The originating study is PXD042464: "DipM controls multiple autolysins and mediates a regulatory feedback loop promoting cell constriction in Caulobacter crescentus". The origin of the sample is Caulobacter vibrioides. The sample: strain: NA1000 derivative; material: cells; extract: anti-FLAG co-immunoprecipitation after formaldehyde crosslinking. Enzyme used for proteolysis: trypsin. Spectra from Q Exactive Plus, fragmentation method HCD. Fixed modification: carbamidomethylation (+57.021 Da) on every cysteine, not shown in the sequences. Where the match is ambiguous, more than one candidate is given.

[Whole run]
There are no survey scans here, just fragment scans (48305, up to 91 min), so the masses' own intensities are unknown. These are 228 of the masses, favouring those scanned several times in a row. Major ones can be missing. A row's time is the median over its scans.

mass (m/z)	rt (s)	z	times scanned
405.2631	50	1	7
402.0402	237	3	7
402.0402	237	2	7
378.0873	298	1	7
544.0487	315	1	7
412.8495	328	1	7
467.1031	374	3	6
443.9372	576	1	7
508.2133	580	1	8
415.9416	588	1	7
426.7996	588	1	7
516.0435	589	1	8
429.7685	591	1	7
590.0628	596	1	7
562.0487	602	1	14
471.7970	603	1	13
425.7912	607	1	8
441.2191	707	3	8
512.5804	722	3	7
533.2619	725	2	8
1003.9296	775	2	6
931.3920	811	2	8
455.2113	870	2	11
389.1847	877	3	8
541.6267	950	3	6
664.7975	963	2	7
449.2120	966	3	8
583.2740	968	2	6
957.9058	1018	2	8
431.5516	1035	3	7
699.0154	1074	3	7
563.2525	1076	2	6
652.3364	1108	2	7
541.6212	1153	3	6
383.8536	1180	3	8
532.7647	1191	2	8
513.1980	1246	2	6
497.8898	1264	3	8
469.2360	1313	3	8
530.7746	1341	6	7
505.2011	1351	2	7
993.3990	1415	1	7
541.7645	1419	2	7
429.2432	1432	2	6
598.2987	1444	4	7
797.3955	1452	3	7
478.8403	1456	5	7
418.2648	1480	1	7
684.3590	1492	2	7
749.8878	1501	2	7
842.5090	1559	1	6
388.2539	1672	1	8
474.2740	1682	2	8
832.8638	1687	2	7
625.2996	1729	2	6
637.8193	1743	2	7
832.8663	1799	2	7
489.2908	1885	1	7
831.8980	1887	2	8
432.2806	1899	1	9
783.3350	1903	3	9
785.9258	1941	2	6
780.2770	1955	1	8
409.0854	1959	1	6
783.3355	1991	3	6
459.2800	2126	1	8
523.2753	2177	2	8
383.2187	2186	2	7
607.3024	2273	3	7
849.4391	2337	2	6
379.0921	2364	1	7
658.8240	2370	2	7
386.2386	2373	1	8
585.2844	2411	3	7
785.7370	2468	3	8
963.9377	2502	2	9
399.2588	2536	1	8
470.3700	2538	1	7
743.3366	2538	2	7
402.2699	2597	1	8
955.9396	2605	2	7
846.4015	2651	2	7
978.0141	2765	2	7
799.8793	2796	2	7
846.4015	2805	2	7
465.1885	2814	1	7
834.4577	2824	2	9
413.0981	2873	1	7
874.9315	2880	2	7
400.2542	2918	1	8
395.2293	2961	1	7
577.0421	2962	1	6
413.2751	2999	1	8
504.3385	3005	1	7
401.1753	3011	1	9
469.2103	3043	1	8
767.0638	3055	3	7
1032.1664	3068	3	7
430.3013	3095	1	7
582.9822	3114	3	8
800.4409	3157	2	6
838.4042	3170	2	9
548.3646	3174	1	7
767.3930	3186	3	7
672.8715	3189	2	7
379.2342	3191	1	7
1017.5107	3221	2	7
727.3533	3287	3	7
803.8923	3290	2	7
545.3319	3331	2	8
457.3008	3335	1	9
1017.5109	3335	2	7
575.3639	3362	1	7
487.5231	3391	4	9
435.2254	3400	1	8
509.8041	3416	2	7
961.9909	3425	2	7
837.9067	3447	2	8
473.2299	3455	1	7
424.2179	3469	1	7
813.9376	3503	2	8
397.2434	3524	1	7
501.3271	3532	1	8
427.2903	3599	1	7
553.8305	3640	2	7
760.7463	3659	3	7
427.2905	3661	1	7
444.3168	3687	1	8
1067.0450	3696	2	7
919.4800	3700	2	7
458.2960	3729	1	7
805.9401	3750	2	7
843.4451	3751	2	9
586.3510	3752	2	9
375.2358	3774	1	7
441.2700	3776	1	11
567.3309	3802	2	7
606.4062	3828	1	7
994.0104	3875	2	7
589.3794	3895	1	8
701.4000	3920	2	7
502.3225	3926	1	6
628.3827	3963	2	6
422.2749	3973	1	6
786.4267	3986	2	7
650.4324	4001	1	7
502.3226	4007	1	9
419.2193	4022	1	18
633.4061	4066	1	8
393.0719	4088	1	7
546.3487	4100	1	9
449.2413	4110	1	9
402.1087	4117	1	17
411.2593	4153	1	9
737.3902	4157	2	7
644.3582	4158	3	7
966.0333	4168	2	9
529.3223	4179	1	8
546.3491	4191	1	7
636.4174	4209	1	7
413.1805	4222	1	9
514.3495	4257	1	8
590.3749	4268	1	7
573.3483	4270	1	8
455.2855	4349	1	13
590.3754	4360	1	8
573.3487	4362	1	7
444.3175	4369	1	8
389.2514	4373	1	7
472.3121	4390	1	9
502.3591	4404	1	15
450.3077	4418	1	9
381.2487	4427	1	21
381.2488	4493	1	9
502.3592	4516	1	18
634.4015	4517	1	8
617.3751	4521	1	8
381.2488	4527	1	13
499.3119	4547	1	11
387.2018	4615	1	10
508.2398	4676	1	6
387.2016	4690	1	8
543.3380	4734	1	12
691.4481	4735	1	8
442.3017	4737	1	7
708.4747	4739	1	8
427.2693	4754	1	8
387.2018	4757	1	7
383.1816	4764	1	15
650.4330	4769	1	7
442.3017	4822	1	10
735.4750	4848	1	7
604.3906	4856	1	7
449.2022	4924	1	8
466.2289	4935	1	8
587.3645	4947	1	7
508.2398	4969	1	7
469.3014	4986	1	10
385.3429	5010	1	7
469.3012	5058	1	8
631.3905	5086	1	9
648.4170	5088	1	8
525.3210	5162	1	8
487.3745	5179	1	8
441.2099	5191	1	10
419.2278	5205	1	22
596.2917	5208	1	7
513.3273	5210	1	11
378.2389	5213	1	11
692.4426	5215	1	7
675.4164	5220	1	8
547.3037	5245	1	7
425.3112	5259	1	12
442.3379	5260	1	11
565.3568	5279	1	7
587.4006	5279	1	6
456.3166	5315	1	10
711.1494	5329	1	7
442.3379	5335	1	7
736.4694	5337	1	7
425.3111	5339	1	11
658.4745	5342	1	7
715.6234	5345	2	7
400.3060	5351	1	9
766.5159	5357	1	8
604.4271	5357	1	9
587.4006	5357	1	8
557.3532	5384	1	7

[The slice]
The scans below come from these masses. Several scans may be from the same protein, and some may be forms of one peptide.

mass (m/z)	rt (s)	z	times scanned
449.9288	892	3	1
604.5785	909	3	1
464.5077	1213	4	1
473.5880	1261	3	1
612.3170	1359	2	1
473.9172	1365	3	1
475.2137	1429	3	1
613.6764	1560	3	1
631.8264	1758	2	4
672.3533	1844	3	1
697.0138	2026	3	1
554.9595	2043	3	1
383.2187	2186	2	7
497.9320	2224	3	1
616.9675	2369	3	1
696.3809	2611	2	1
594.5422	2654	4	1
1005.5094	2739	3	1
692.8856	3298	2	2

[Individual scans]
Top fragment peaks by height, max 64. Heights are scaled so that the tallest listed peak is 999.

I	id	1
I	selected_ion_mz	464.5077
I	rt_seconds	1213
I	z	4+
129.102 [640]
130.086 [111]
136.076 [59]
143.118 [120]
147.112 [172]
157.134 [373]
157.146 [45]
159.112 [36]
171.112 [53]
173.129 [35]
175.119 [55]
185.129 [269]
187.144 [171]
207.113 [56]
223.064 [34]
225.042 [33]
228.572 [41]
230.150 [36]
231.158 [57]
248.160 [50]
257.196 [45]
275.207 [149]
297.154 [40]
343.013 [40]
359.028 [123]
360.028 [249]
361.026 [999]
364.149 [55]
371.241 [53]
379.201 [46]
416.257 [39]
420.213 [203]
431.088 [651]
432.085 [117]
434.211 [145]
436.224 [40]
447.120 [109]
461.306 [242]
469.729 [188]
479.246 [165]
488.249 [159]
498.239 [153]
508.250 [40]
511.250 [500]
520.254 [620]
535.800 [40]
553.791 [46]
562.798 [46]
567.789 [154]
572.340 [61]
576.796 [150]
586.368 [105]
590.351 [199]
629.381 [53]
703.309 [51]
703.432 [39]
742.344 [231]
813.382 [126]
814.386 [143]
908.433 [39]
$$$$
Assignments: 147.112 is y(1)+, 275.207 is y(2)+, 461.306 is y(4)+, 231.158 is y(4)++, 590.351 is y(5)+, 703.432 is y(6)+, 371.241 is b(3)+, 434.211 is b(7)++, 469.729 is b(8)++, 520.254 is b(9)++, 576.796 is b(10)++, 129.102 is y(1)-H2O+, 130.086 is y(1)-NH3+, 257.196 is y(2)-H2O+, 572.340 is y(5)-H2O+, 511.250 is b(9)-H2O++, 567.789 is b(10)-H2O++, 187.144 is a(2)+
Hits: {"TIRPM(ox)DHATILESVKK": "99%"}

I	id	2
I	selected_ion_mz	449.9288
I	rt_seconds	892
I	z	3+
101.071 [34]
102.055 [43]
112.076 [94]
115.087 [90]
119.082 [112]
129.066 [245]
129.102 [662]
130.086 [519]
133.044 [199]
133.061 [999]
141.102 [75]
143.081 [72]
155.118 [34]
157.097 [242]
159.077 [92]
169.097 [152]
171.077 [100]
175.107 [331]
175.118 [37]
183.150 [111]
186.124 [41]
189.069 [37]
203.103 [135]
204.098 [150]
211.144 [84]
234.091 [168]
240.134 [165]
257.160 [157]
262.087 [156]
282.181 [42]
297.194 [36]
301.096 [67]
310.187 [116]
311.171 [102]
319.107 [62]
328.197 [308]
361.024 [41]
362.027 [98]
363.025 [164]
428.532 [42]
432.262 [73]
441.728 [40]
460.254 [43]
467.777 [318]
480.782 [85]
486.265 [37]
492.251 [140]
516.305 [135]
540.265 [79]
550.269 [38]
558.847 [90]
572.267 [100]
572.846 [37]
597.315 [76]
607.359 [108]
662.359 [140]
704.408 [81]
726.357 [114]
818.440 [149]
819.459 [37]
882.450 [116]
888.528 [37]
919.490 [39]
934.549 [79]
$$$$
Assignments: 133.061 is y(2)+, 204.098 is y(3)+, 129.066 is b(2)+, 257.160 is b(3)+, 328.197 is b(4)+, 432.262 is b(10)++, 934.549 is b(11)+, 467.777 is b(11)++, 516.305 is b(12)++, 572.846 is b(13)++, 240.134 is b(3)-NH3+, 310.187 is b(4)-H2O+, 311.171 is b(4)-NH3+, 607.359 is b(7)-NH3+, 704.408 is b(8)-NH3+, 101.071 is a(2)+, 282.181 is int(APL), 297.194 is int(KAP)
Hits: {"AGKAPAKPAAAPLAGG": "99%"}

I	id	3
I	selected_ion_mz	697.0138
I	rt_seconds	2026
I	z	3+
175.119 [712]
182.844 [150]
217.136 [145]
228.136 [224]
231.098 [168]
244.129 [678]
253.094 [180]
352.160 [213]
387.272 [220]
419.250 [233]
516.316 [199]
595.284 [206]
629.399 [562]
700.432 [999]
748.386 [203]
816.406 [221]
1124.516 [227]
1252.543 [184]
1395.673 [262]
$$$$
Assignments: 175.119 is y(1)+, 387.272 is y(3)+, 516.316 is y(4)+, 629.399 is y(5)+, 700.432 is y(6)+, 419.250 is y(7)++, 1395.673 is y(12)+, 816.406 is y(14)++, 244.129 is b(3)+, 595.284 is b(6)+, 1252.543 is b(12)+, 253.094 is int(DH), 352.160 is int(VDH)
Hits: {"SGVVDHVAENDEHALEIVR": "99%"}

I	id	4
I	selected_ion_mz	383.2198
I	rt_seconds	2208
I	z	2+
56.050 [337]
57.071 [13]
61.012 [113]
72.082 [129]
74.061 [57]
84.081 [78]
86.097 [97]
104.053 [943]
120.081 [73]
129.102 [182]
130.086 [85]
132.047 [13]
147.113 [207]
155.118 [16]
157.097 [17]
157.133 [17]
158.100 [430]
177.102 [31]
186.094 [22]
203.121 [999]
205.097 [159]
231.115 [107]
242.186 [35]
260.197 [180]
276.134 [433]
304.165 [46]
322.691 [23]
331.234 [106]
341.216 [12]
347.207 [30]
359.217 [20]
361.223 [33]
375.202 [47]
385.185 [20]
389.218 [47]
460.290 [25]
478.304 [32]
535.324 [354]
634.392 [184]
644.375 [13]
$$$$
Assignments: 147.113 is y(1)+, 260.197 is y(2)+, 331.234 is y(3)+, 478.304 is y(4)+, 535.324 is y(5)+, 634.392 is y(6)+, 231.115 is b(2)+, 129.102 is y(1)-H2O+, 130.086 is y(1)-NH3+, 242.186 is y(2)-H2O+, 460.290 is y(4)-H2O+, 203.121 is a(2)+, 157.097 is int(VG), 177.102 is int(GF-CO), 205.097 is int(GF), 276.134 is int(GFA), 304.165 is int(VGF), 375.202 is int(VGFA), 389.218 is int(GFAL), 72.082 is Imm-V, 84.081 is Imm-K-NH3, 86.097 is Imm-L/I, 104.053 is Imm-M, 120.081 is Imm-F
Hits: {"MVGFALK": "99%"}

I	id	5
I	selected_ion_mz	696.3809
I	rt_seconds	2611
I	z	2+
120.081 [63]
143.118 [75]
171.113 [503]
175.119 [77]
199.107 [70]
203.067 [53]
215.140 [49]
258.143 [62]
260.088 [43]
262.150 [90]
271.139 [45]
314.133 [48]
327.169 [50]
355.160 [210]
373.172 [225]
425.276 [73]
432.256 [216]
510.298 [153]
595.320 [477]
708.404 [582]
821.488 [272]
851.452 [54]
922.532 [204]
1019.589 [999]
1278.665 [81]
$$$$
Assignments: 175.119 is y(1)+, 262.150 is y(2)+, 432.256 is y(4)+, 595.320 is y(5)+, 708.404 is y(6)+, 821.488 is y(7)+, 922.532 is y(8)+, 1019.589 is y(9)+, 510.298 is y(9)++, 1278.665 is y(12)+, 171.113 is b(2)+, 258.143 is b(3)+, 373.172 is b(4)+, 355.160 is b(4)-H2O+, 143.118 is a(2)+, 199.107 is int(PT), 203.067 is int(SD), 215.140 is int(TI), 260.088 is int(GSD), 314.133 is int(DPT), 425.276 is int(PTII)
Hits: {"LGSDPTIIYGISR": "99%"}

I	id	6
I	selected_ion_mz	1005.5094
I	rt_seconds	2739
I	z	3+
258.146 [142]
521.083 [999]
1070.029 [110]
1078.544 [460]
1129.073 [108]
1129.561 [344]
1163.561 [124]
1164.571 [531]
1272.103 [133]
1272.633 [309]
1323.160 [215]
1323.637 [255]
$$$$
Assignments: 1078.544 is y(19)++, 1129.073 is y(20)++, 1164.571 is y(21)++, 1272.103 is y(24)++, 258.146 is b(3)+, 1070.029 is y(19)-NH3++
Hits: {"SAVLTGSAATPPEGAILPETYEVQRGEDR": "60%"}

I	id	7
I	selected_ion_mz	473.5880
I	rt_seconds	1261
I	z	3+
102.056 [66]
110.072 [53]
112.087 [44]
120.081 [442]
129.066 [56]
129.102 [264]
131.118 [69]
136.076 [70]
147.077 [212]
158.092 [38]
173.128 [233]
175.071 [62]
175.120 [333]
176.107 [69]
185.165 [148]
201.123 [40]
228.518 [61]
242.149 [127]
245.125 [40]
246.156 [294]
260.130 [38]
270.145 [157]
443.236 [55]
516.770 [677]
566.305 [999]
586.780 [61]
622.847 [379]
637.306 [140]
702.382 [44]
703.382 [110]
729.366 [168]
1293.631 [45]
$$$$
Assignments: 175.120 is y(1)+, 729.366 is y(8)+, 443.236 is y(9)++, 516.770 is y(10)++, 566.305 is y(11)++, 622.847 is y(12)++, 175.071 is b(2)+, 158.092 is y(1)-NH3+, 245.125 is y(2)-NH3+, 270.145 is b(3)-H2O+, 147.077 is a(2)+, 129.066 is int(GA), 173.128 is int(SI-CO), 201.123 is int(SI), 112.087 is Imm-R-NH3, 120.081 is Imm-F
Hits: {"SSIVFRGPNGAASR": "90%"}

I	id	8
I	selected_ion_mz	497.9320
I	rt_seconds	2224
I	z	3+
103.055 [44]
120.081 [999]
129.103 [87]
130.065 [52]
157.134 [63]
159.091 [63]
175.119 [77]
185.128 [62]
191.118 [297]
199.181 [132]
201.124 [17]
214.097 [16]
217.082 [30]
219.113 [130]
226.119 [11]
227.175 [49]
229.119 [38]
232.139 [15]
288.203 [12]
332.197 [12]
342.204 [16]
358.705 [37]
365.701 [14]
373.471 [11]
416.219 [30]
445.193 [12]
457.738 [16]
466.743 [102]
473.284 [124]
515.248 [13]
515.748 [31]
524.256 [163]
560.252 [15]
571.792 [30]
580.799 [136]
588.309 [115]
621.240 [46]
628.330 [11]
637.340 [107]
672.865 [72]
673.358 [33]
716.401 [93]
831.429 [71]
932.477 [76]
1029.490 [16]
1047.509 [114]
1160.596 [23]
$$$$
Assignments: 175.119 is y(1)+, 288.203 is y(2)+, 473.284 is y(4)+, 588.309 is y(5)+, 716.401 is y(6)+, 358.705 is y(6)++, 831.429 is y(7)+, 416.219 is y(7)++, 932.477 is y(8)+, 466.743 is y(8)++, 1047.509 is y(9)+, 524.256 is y(9)++, 1160.596 is y(10)+, 580.799 is y(10)++, 637.340 is y(11)++, 672.865 is y(12)++, 219.113 is b(2)+, 332.197 is b(3)+, 457.738 is y(8)-H2O++, 1029.490 is y(9)-H2O+, 515.248 is y(9)-H2O++, 515.748 is y(9)-NH3++, 571.792 is y(10)-H2O++, 628.330 is y(11)-H2O++, 191.118 is a(2)+, 157.134 is int(AL-CO), 185.128 is int(AL), 199.181 is int(LL-CO), 201.124 is int(LD-CO), 217.082 is int(DT), 227.175 is int(LL), 229.119 is int(LD), 342.204 is int(LLD), 445.193 is int(LDTD), 120.081 is Imm-F
Hits: {"FALLDTDKDGQLR": "99%"}

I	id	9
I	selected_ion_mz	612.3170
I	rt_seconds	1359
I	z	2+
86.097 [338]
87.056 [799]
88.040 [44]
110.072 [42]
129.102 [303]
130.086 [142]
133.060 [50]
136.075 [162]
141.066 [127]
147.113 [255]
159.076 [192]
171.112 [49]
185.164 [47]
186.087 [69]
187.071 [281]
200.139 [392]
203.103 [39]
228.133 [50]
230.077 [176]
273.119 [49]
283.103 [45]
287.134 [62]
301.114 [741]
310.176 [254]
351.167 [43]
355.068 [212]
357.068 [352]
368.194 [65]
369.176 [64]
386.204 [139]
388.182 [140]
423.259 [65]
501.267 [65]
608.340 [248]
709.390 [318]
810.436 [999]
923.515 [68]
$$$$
Assignments: 147.113 is y(1)+, 310.176 is y(2)+, 423.259 is y(3)+, 608.340 is y(5)+, 709.390 is y(6)+, 810.436 is y(7)+, 923.515 is y(8)+, 187.071 is b(2)+, 301.114 is b(3)+, 129.102 is y(1)-H2O+, 130.086 is y(1)-NH3+, 283.103 is b(3)-H2O+, 159.076 is a(2)+, 273.119 is a(3)+, 186.087 is int(GQ), 200.139 is int(NI-CO), 203.103 is int(TT), 228.133 is int(NI), 230.077 is int(DN), 287.134 is int(TGQ), 388.182 is int(TTGQ), 86.097 is Imm-L/I, 87.056 is Imm-N, 88.040 is Imm-D, 136.075 is Imm-Y
Hits: {"ADNITTGQIYK": "99%"}

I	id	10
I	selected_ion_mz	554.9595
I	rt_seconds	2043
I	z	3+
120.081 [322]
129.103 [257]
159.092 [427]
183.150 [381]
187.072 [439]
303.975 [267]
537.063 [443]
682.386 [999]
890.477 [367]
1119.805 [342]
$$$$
Assignments: 682.386 is y(6)+, 890.477 is y(8)+, 187.072 is b(2)+
Hits: {"EGAPLAAYHAPPLEAR": "60%"}

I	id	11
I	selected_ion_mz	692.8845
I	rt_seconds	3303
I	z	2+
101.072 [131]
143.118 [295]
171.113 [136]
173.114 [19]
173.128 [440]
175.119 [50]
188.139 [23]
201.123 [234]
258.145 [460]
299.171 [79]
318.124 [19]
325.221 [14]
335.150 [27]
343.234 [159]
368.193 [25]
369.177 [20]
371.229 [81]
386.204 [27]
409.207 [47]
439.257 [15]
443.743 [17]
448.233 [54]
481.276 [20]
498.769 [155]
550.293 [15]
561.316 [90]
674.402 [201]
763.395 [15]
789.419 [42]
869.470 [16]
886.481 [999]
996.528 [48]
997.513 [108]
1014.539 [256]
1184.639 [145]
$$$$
Assignments: 175.119 is y(1)+, 335.150 is y(2)+, 448.233 is y(3)+, 561.316 is y(4)+, 674.402 is y(5)+, 789.419 is y(6)+, 886.481 is y(7)+, 443.743 is y(7)++, 1014.539 is y(8)+, 1184.639 is y(10)+, 201.123 is b(2)+, 258.145 is b(3)+, 371.229 is b(4)+, 318.124 is y(2)-NH3+, 996.528 is y(8)-H2O+, 997.513 is y(8)-NH3+, 498.769 is y(8)-H2O++, 481.276 is b(5)-H2O+, 173.128 is a(2)+, 343.234 is a(4)+, 143.118 is int(IG-CO), 171.113 is int(IG), 299.171 is int(GIQ), 439.257 is int(PDIL), 101.072 is Imm-Q
Hits: {"SIGIQPDILLCR": "99%"}

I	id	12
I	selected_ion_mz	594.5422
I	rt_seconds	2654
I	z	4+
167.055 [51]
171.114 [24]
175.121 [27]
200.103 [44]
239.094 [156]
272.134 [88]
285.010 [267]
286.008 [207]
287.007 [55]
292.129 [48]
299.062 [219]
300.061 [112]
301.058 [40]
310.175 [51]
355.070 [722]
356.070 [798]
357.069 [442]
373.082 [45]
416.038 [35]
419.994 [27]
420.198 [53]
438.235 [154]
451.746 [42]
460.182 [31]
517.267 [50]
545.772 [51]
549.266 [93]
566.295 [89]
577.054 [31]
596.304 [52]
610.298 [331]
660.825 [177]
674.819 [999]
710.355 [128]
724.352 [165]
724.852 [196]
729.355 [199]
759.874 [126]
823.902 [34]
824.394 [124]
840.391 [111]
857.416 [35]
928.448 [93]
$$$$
Assignments: 310.175 is y(2)+, 438.235 is y(4)+, 566.295 is y(5)+, 729.355 is y(6)+, 857.416 is y(7)+, 928.448 is y(8)+, 272.134 is b(2)+, 451.746 is b(7)++, 517.267 is b(8)++, 545.772 is b(9)++, 610.298 is b(10)++, 674.819 is b(11)++, 724.352 is b(12)++, 759.874 is b(13)++, 823.902 is b(14)++, 549.266 is y(5)-NH3+, 840.391 is y(7)-NH3+, 292.129 is int(GAY), 724.852 is b(12)++ 13C
Hits: {"RDDRVFLMGEEVAQYQGAYK": "99%"}

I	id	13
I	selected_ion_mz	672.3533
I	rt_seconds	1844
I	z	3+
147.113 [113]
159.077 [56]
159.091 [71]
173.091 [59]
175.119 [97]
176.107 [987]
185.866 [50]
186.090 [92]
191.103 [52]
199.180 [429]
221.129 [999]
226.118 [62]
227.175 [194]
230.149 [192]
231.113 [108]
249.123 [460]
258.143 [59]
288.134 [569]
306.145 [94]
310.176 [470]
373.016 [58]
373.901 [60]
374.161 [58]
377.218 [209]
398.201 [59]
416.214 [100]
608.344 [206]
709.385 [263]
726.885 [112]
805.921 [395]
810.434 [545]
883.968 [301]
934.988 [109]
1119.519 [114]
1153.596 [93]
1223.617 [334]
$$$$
Compared with scan 9, this peptide measures about 791.42 Da heavier. Shared peaks include scan 9's y(1)+, y(2)+, y(5)+, y(6)+ and y(7)+.
Assignments: 147.113 is y(1)+, 310.176 is y(2)+, 608.344 is y(5)+, 709.385 is y(6)+, 810.434 is y(7)+, 1223.617 is y(11)+, 726.885 is y(13)++, 805.921 is y(15)++, 883.968 is y(17)++, 249.123 is b(2)+, 306.145 is b(3)+, 231.113 is b(2)-H2O+, 288.134 is b(3)-H2O+, 221.129 is a(2)+, 159.077 is int(TG), 173.091 is int(AT), 230.149 is int(TK), 258.143 is int(TGV), 416.214 is int(TKAD)
Hits: {"FTGVSATKADNITTGQIYK": "99%"}

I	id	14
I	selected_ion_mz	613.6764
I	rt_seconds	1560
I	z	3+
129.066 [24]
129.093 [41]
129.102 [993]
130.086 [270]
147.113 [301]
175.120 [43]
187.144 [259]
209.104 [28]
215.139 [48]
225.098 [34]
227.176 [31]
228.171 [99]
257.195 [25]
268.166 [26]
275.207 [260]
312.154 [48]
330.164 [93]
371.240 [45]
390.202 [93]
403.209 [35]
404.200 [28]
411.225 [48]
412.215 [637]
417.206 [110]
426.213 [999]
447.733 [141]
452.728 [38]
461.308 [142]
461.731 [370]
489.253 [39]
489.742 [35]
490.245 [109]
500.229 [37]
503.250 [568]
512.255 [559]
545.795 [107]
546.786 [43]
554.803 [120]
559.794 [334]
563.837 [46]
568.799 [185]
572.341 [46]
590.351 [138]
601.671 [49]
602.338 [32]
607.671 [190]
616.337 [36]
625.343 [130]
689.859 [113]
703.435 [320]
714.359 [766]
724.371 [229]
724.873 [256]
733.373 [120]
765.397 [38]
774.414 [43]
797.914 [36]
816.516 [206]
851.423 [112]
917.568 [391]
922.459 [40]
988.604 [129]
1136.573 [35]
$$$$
Compared with scan 1, this peptide measures about 15.99 Da lighter. Recurring here: that scan's b(3)+, y(1)+, y(2)+, y(4)+, y(5)+ and y(6)+. Shifted by that mass, divided by the ion's charge: scan 1's b(7)++ to 426.213, b(8)++ to 461.731, b(9)++ to 512.255, b(10)++ to 568.799.
Assignments: 147.113 is y(1)+, 275.207 is y(2)+, 461.308 is y(4)+, 590.351 is y(5)+, 703.435 is y(6)+, 816.516 is y(7)+, 917.568 is y(8)+, 988.604 is y(9)+, 215.139 is b(2)+, 371.240 is b(3)+, 714.359 is b(6)+, 851.423 is b(7)+, 426.213 is b(7)++, 922.459 is b(8)+, 461.731 is b(8)++, 512.255 is b(9)++, 568.799 is b(10)++, 625.343 is b(11)++, 689.859 is b(12)++, 733.373 is b(13)++, 129.102 is y(1)-H2O+, 130.086 is y(1)-NH3+, 257.195 is y(2)-H2O+, 572.341 is y(5)-H2O+, 417.206 is b(7)-H2O++, 452.728 is b(8)-H2O++, 503.250 is b(9)-H2O++, 559.794 is b(10)-H2O++, 616.337 is b(11)-H2O++, 724.371 is b(13)-H2O++, 187.144 is a(2)+, 607.671 is prec-H2O+++, 209.104 is int(HA), 227.176 is int(IL), 228.171 is int(VK), 312.154 is int(LES-H2O), 330.164 is int(LES), 500.229 is int(RPMD), 724.873 is b(13)-H2O++ 13C
Hits: {"TIRPMDHATILESVKK": "99%"}

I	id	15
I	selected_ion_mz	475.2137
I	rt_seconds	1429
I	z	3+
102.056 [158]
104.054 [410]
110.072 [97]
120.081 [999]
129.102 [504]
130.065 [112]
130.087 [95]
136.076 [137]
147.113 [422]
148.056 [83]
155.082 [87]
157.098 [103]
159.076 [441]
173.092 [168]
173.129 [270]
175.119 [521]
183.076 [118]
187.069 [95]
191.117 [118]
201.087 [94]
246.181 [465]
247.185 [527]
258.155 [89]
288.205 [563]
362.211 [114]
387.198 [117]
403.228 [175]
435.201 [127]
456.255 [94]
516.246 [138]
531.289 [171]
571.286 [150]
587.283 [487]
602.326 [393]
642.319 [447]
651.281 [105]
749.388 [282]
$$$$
Assignments: 175.119 is y(1)+, 435.201 is y(3)+, 187.069 is b(2)+, 456.255 is b(4)+, 571.286 is b(5)+, 642.319 is b(6)+, 159.076 is a(2)+, 102.056 is Imm-E, 104.054 is Imm-M
Hits: {"DALRDAM(ox)AEEMR": "90%", "DALRDAMAEEM(ox)R": "10%"}
The fragments leave the site open.
Apparently also in the isolation window: EAFAQDLR [z=2] - 201.087 is b(2)+, 288.205 is y(2)+, 403.228 is y(3)+, 531.289 is y(4)+, 602.326 is y(5)+, 749.388 is y(6)+

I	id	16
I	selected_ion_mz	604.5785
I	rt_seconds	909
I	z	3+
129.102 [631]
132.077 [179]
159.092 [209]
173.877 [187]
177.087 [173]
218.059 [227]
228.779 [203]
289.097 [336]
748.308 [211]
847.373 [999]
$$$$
Assignments: 177.087 is y(2)+, 847.373 is y(8)+, 218.059 is b(2)+, 289.097 is b(3)+, 159.092 is Imm-W
Hits: {"CGADWSKCPCREGASA": "90%"}

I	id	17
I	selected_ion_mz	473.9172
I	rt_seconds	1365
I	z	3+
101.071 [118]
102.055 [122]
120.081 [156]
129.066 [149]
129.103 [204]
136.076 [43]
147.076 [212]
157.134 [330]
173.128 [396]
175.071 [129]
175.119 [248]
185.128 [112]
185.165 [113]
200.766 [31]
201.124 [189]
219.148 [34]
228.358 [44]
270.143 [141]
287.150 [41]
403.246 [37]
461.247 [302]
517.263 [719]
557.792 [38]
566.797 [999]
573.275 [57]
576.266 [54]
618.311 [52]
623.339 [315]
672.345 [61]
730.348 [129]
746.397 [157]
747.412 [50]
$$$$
Compared with scan 7, the neutral mass is about 0.99 Da heavier. Recurring here: that scan's b(2)+ and y(1)+. Shifted by that mass, divided by the ion's charge: scan 7's y(8)+ to 730.348, y(10)++ to 517.263, y(11)++ to 566.797, y(12)++ to 623.339.
Assignments: 175.119 is y(1)+, 461.247 is y(5)+, 730.348 is y(8)+, 517.263 is y(10)++, 566.797 is y(11)++, 623.339 is y(12)++, 175.071 is b(2)+, 747.412 is b(7)+, 557.792 is y(11)-H2O++, 270.143 is b(3)-H2O+, 147.076 is a(2)+, 101.071 is int(GA-CO), 129.066 is int(GA), 173.128 is int(SI-CO), 201.124 is int(SI), 403.246 is int(VFR), 120.081 is Imm-F
Hits: {"SSIVFRGPN(deam)GAASR": "98%"}

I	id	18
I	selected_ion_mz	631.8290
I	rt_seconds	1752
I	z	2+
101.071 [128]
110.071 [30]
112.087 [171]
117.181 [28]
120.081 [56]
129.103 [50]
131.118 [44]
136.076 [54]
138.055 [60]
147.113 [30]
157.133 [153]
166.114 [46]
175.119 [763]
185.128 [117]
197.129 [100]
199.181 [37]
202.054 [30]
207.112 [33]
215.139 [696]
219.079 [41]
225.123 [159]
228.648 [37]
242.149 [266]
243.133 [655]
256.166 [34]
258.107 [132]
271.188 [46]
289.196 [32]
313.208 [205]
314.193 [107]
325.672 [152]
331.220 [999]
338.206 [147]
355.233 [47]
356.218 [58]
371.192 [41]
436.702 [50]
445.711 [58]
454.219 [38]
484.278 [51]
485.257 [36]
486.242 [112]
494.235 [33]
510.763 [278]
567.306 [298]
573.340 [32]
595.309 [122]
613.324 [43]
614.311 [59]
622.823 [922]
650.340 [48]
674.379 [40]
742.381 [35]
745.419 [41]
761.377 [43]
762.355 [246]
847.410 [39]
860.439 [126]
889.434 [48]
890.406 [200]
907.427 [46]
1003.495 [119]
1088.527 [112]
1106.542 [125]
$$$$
Assignments: 175.119 is y(1)+, 331.220 is y(2)+, 650.340 is y(5)+, 325.672 is y(5)++, 907.427 is y(7)+, 454.219 is y(7)++, 510.763 is y(8)++, 567.306 is y(9)++, 243.133 is b(2)+, 356.218 is b(3)+, 484.278 is b(4)+, 613.324 is b(5)+, 1088.527 is b(9)+, 313.208 is y(2)-H2O+, 314.193 is y(2)-NH3+, 485.257 is y(4)-H2O+, 486.242 is y(4)-NH3+, 761.377 is y(6)-H2O+, 762.355 is y(6)-NH3+, 889.434 is y(7)-H2O+, 890.406 is y(7)-NH3+, 445.711 is y(7)-NH3++, 1003.495 is y(8)-NH3+, 225.123 is b(2)-H2O+, 338.206 is b(3)-H2O+, 595.309 is b(5)-H2O+, 742.381 is b(6)-H2O+, 215.139 is a(2)+, 622.823 is prec-H2O++, 242.149 is int(LQ), 258.107 is int(QE), 355.233 is int(LLQ), 371.192 is int(LQE), 101.071 is Imm-Q, 112.087 is Imm-R-NH3, 120.081 is Imm-F
Hits: {"ELLQEFGDRR": "99%"}

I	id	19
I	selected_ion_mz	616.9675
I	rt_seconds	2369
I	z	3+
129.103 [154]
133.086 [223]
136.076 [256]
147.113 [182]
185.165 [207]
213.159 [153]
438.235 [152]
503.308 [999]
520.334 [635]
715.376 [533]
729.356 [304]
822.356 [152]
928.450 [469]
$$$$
Relative to scan 12, the neutral mass is about 526.26 Da lighter. Recurring here: scan 12's y(4)+, y(6)+ and y(8)+.
Assignments: 147.113 is y(1)+, 438.235 is y(4)+, 729.356 is y(6)+, 928.450 is y(8)+, 129.103 is y(1)-H2O+, 136.076 is Imm-Y
Hits: {"VFLM(ox)GEEVAQYQGAYK": "90%"}

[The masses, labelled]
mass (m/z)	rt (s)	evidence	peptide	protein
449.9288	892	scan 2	AGKAPAKPAAAPLAGG	mltG
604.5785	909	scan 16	CGADWSKCPCREGASA	hemH
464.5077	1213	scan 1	TIRPM(ox)DHATILESVKK	Pyruvate dehydrogenase E1 component subunit beta (A0A0H3C950)
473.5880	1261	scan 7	SSIVFRGPNGAASR	Pyruvate dehydrogenase E1 component subunit beta (A0A0H3C950)
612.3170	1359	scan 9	ADNITTGQIYK	pyrG
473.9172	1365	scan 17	SSIVFRGPN(deam)GAASR	Pyruvate dehydrogenase E1 component subunit beta (A0A0H3C950)
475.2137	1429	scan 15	DALRDAM(ox)AEEMR (site uncertain)	Pyruvate dehydrogenase E1 component subunit beta (A0A0H3C950)
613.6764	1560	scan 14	TIRPMDHATILESVKK	Pyruvate dehydrogenase E1 component subunit beta (A0A0H3C950)
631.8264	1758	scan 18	ELLQEFGDRR	Pyruvate dehydrogenase E1 component subunit beta (A0A0H3C950)
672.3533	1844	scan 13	FTGVSATKADNITTGQIYK	pyrG
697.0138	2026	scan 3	SGVVDHVAENDEHALEIVR	Methylcrotonyl-CoA carboxylase carboxyl transferase subunit (A0A0H3CBL1)
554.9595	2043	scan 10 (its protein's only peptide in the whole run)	EGAPLAAYHAPPLEAR (uncertain)	Carboxymethylenebutenolidase (A0A0H3C5K6), if the peptide is right (rests on one peptide)
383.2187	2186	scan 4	MVGFALK	Pyruvate dehydrogenase E1 component subunit beta (A0A0H3C950)
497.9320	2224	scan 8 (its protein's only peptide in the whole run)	FALLDTDKDGQLR	EF-hand domain protein (A0A0H3C8Y9) (rests on one peptide)
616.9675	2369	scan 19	VFLM(ox)GEEVAQYQGAYK	Pyruvate dehydrogenase E1 component subunit beta (A0A0H3C950)
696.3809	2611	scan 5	LGSDPTIIYGISR	mltG
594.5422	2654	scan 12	RDDRVFLMGEEVAQYQGAYK	Pyruvate dehydrogenase E1 component subunit beta (A0A0H3C950)
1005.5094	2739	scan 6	SAVLTGSAATPPEGAILPETYEVQRGEDR (uncertain)	mltG, if the peptide is right
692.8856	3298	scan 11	SIGIQPDILLCR	pyrG

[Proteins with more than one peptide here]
- Scans 1, 4, 7, 12, 14, 15, 17, 18 and 19: 7 peptides of Pyruvate dehydrogenase E1 component subunit beta (CCNA_01800, A0A0H3C950). These scans cover residues 132-163, 167-176, 235-248, 337-343 and 362-377 of its 450 residues.
- Scans 2 and 5: 2 peptides of Endolytic murein transglycosylase (mltG, A0A0H3C7B6). These scans cover residues 253-265 and 351-366 of its 366 residues. Scan 6 may belong here too.
- Scans 9, 11 and 13: 3 peptides of CTP synthase (pyrG, B8GW64). These scans cover residues 78-96 and 205-216 of its 550 residues.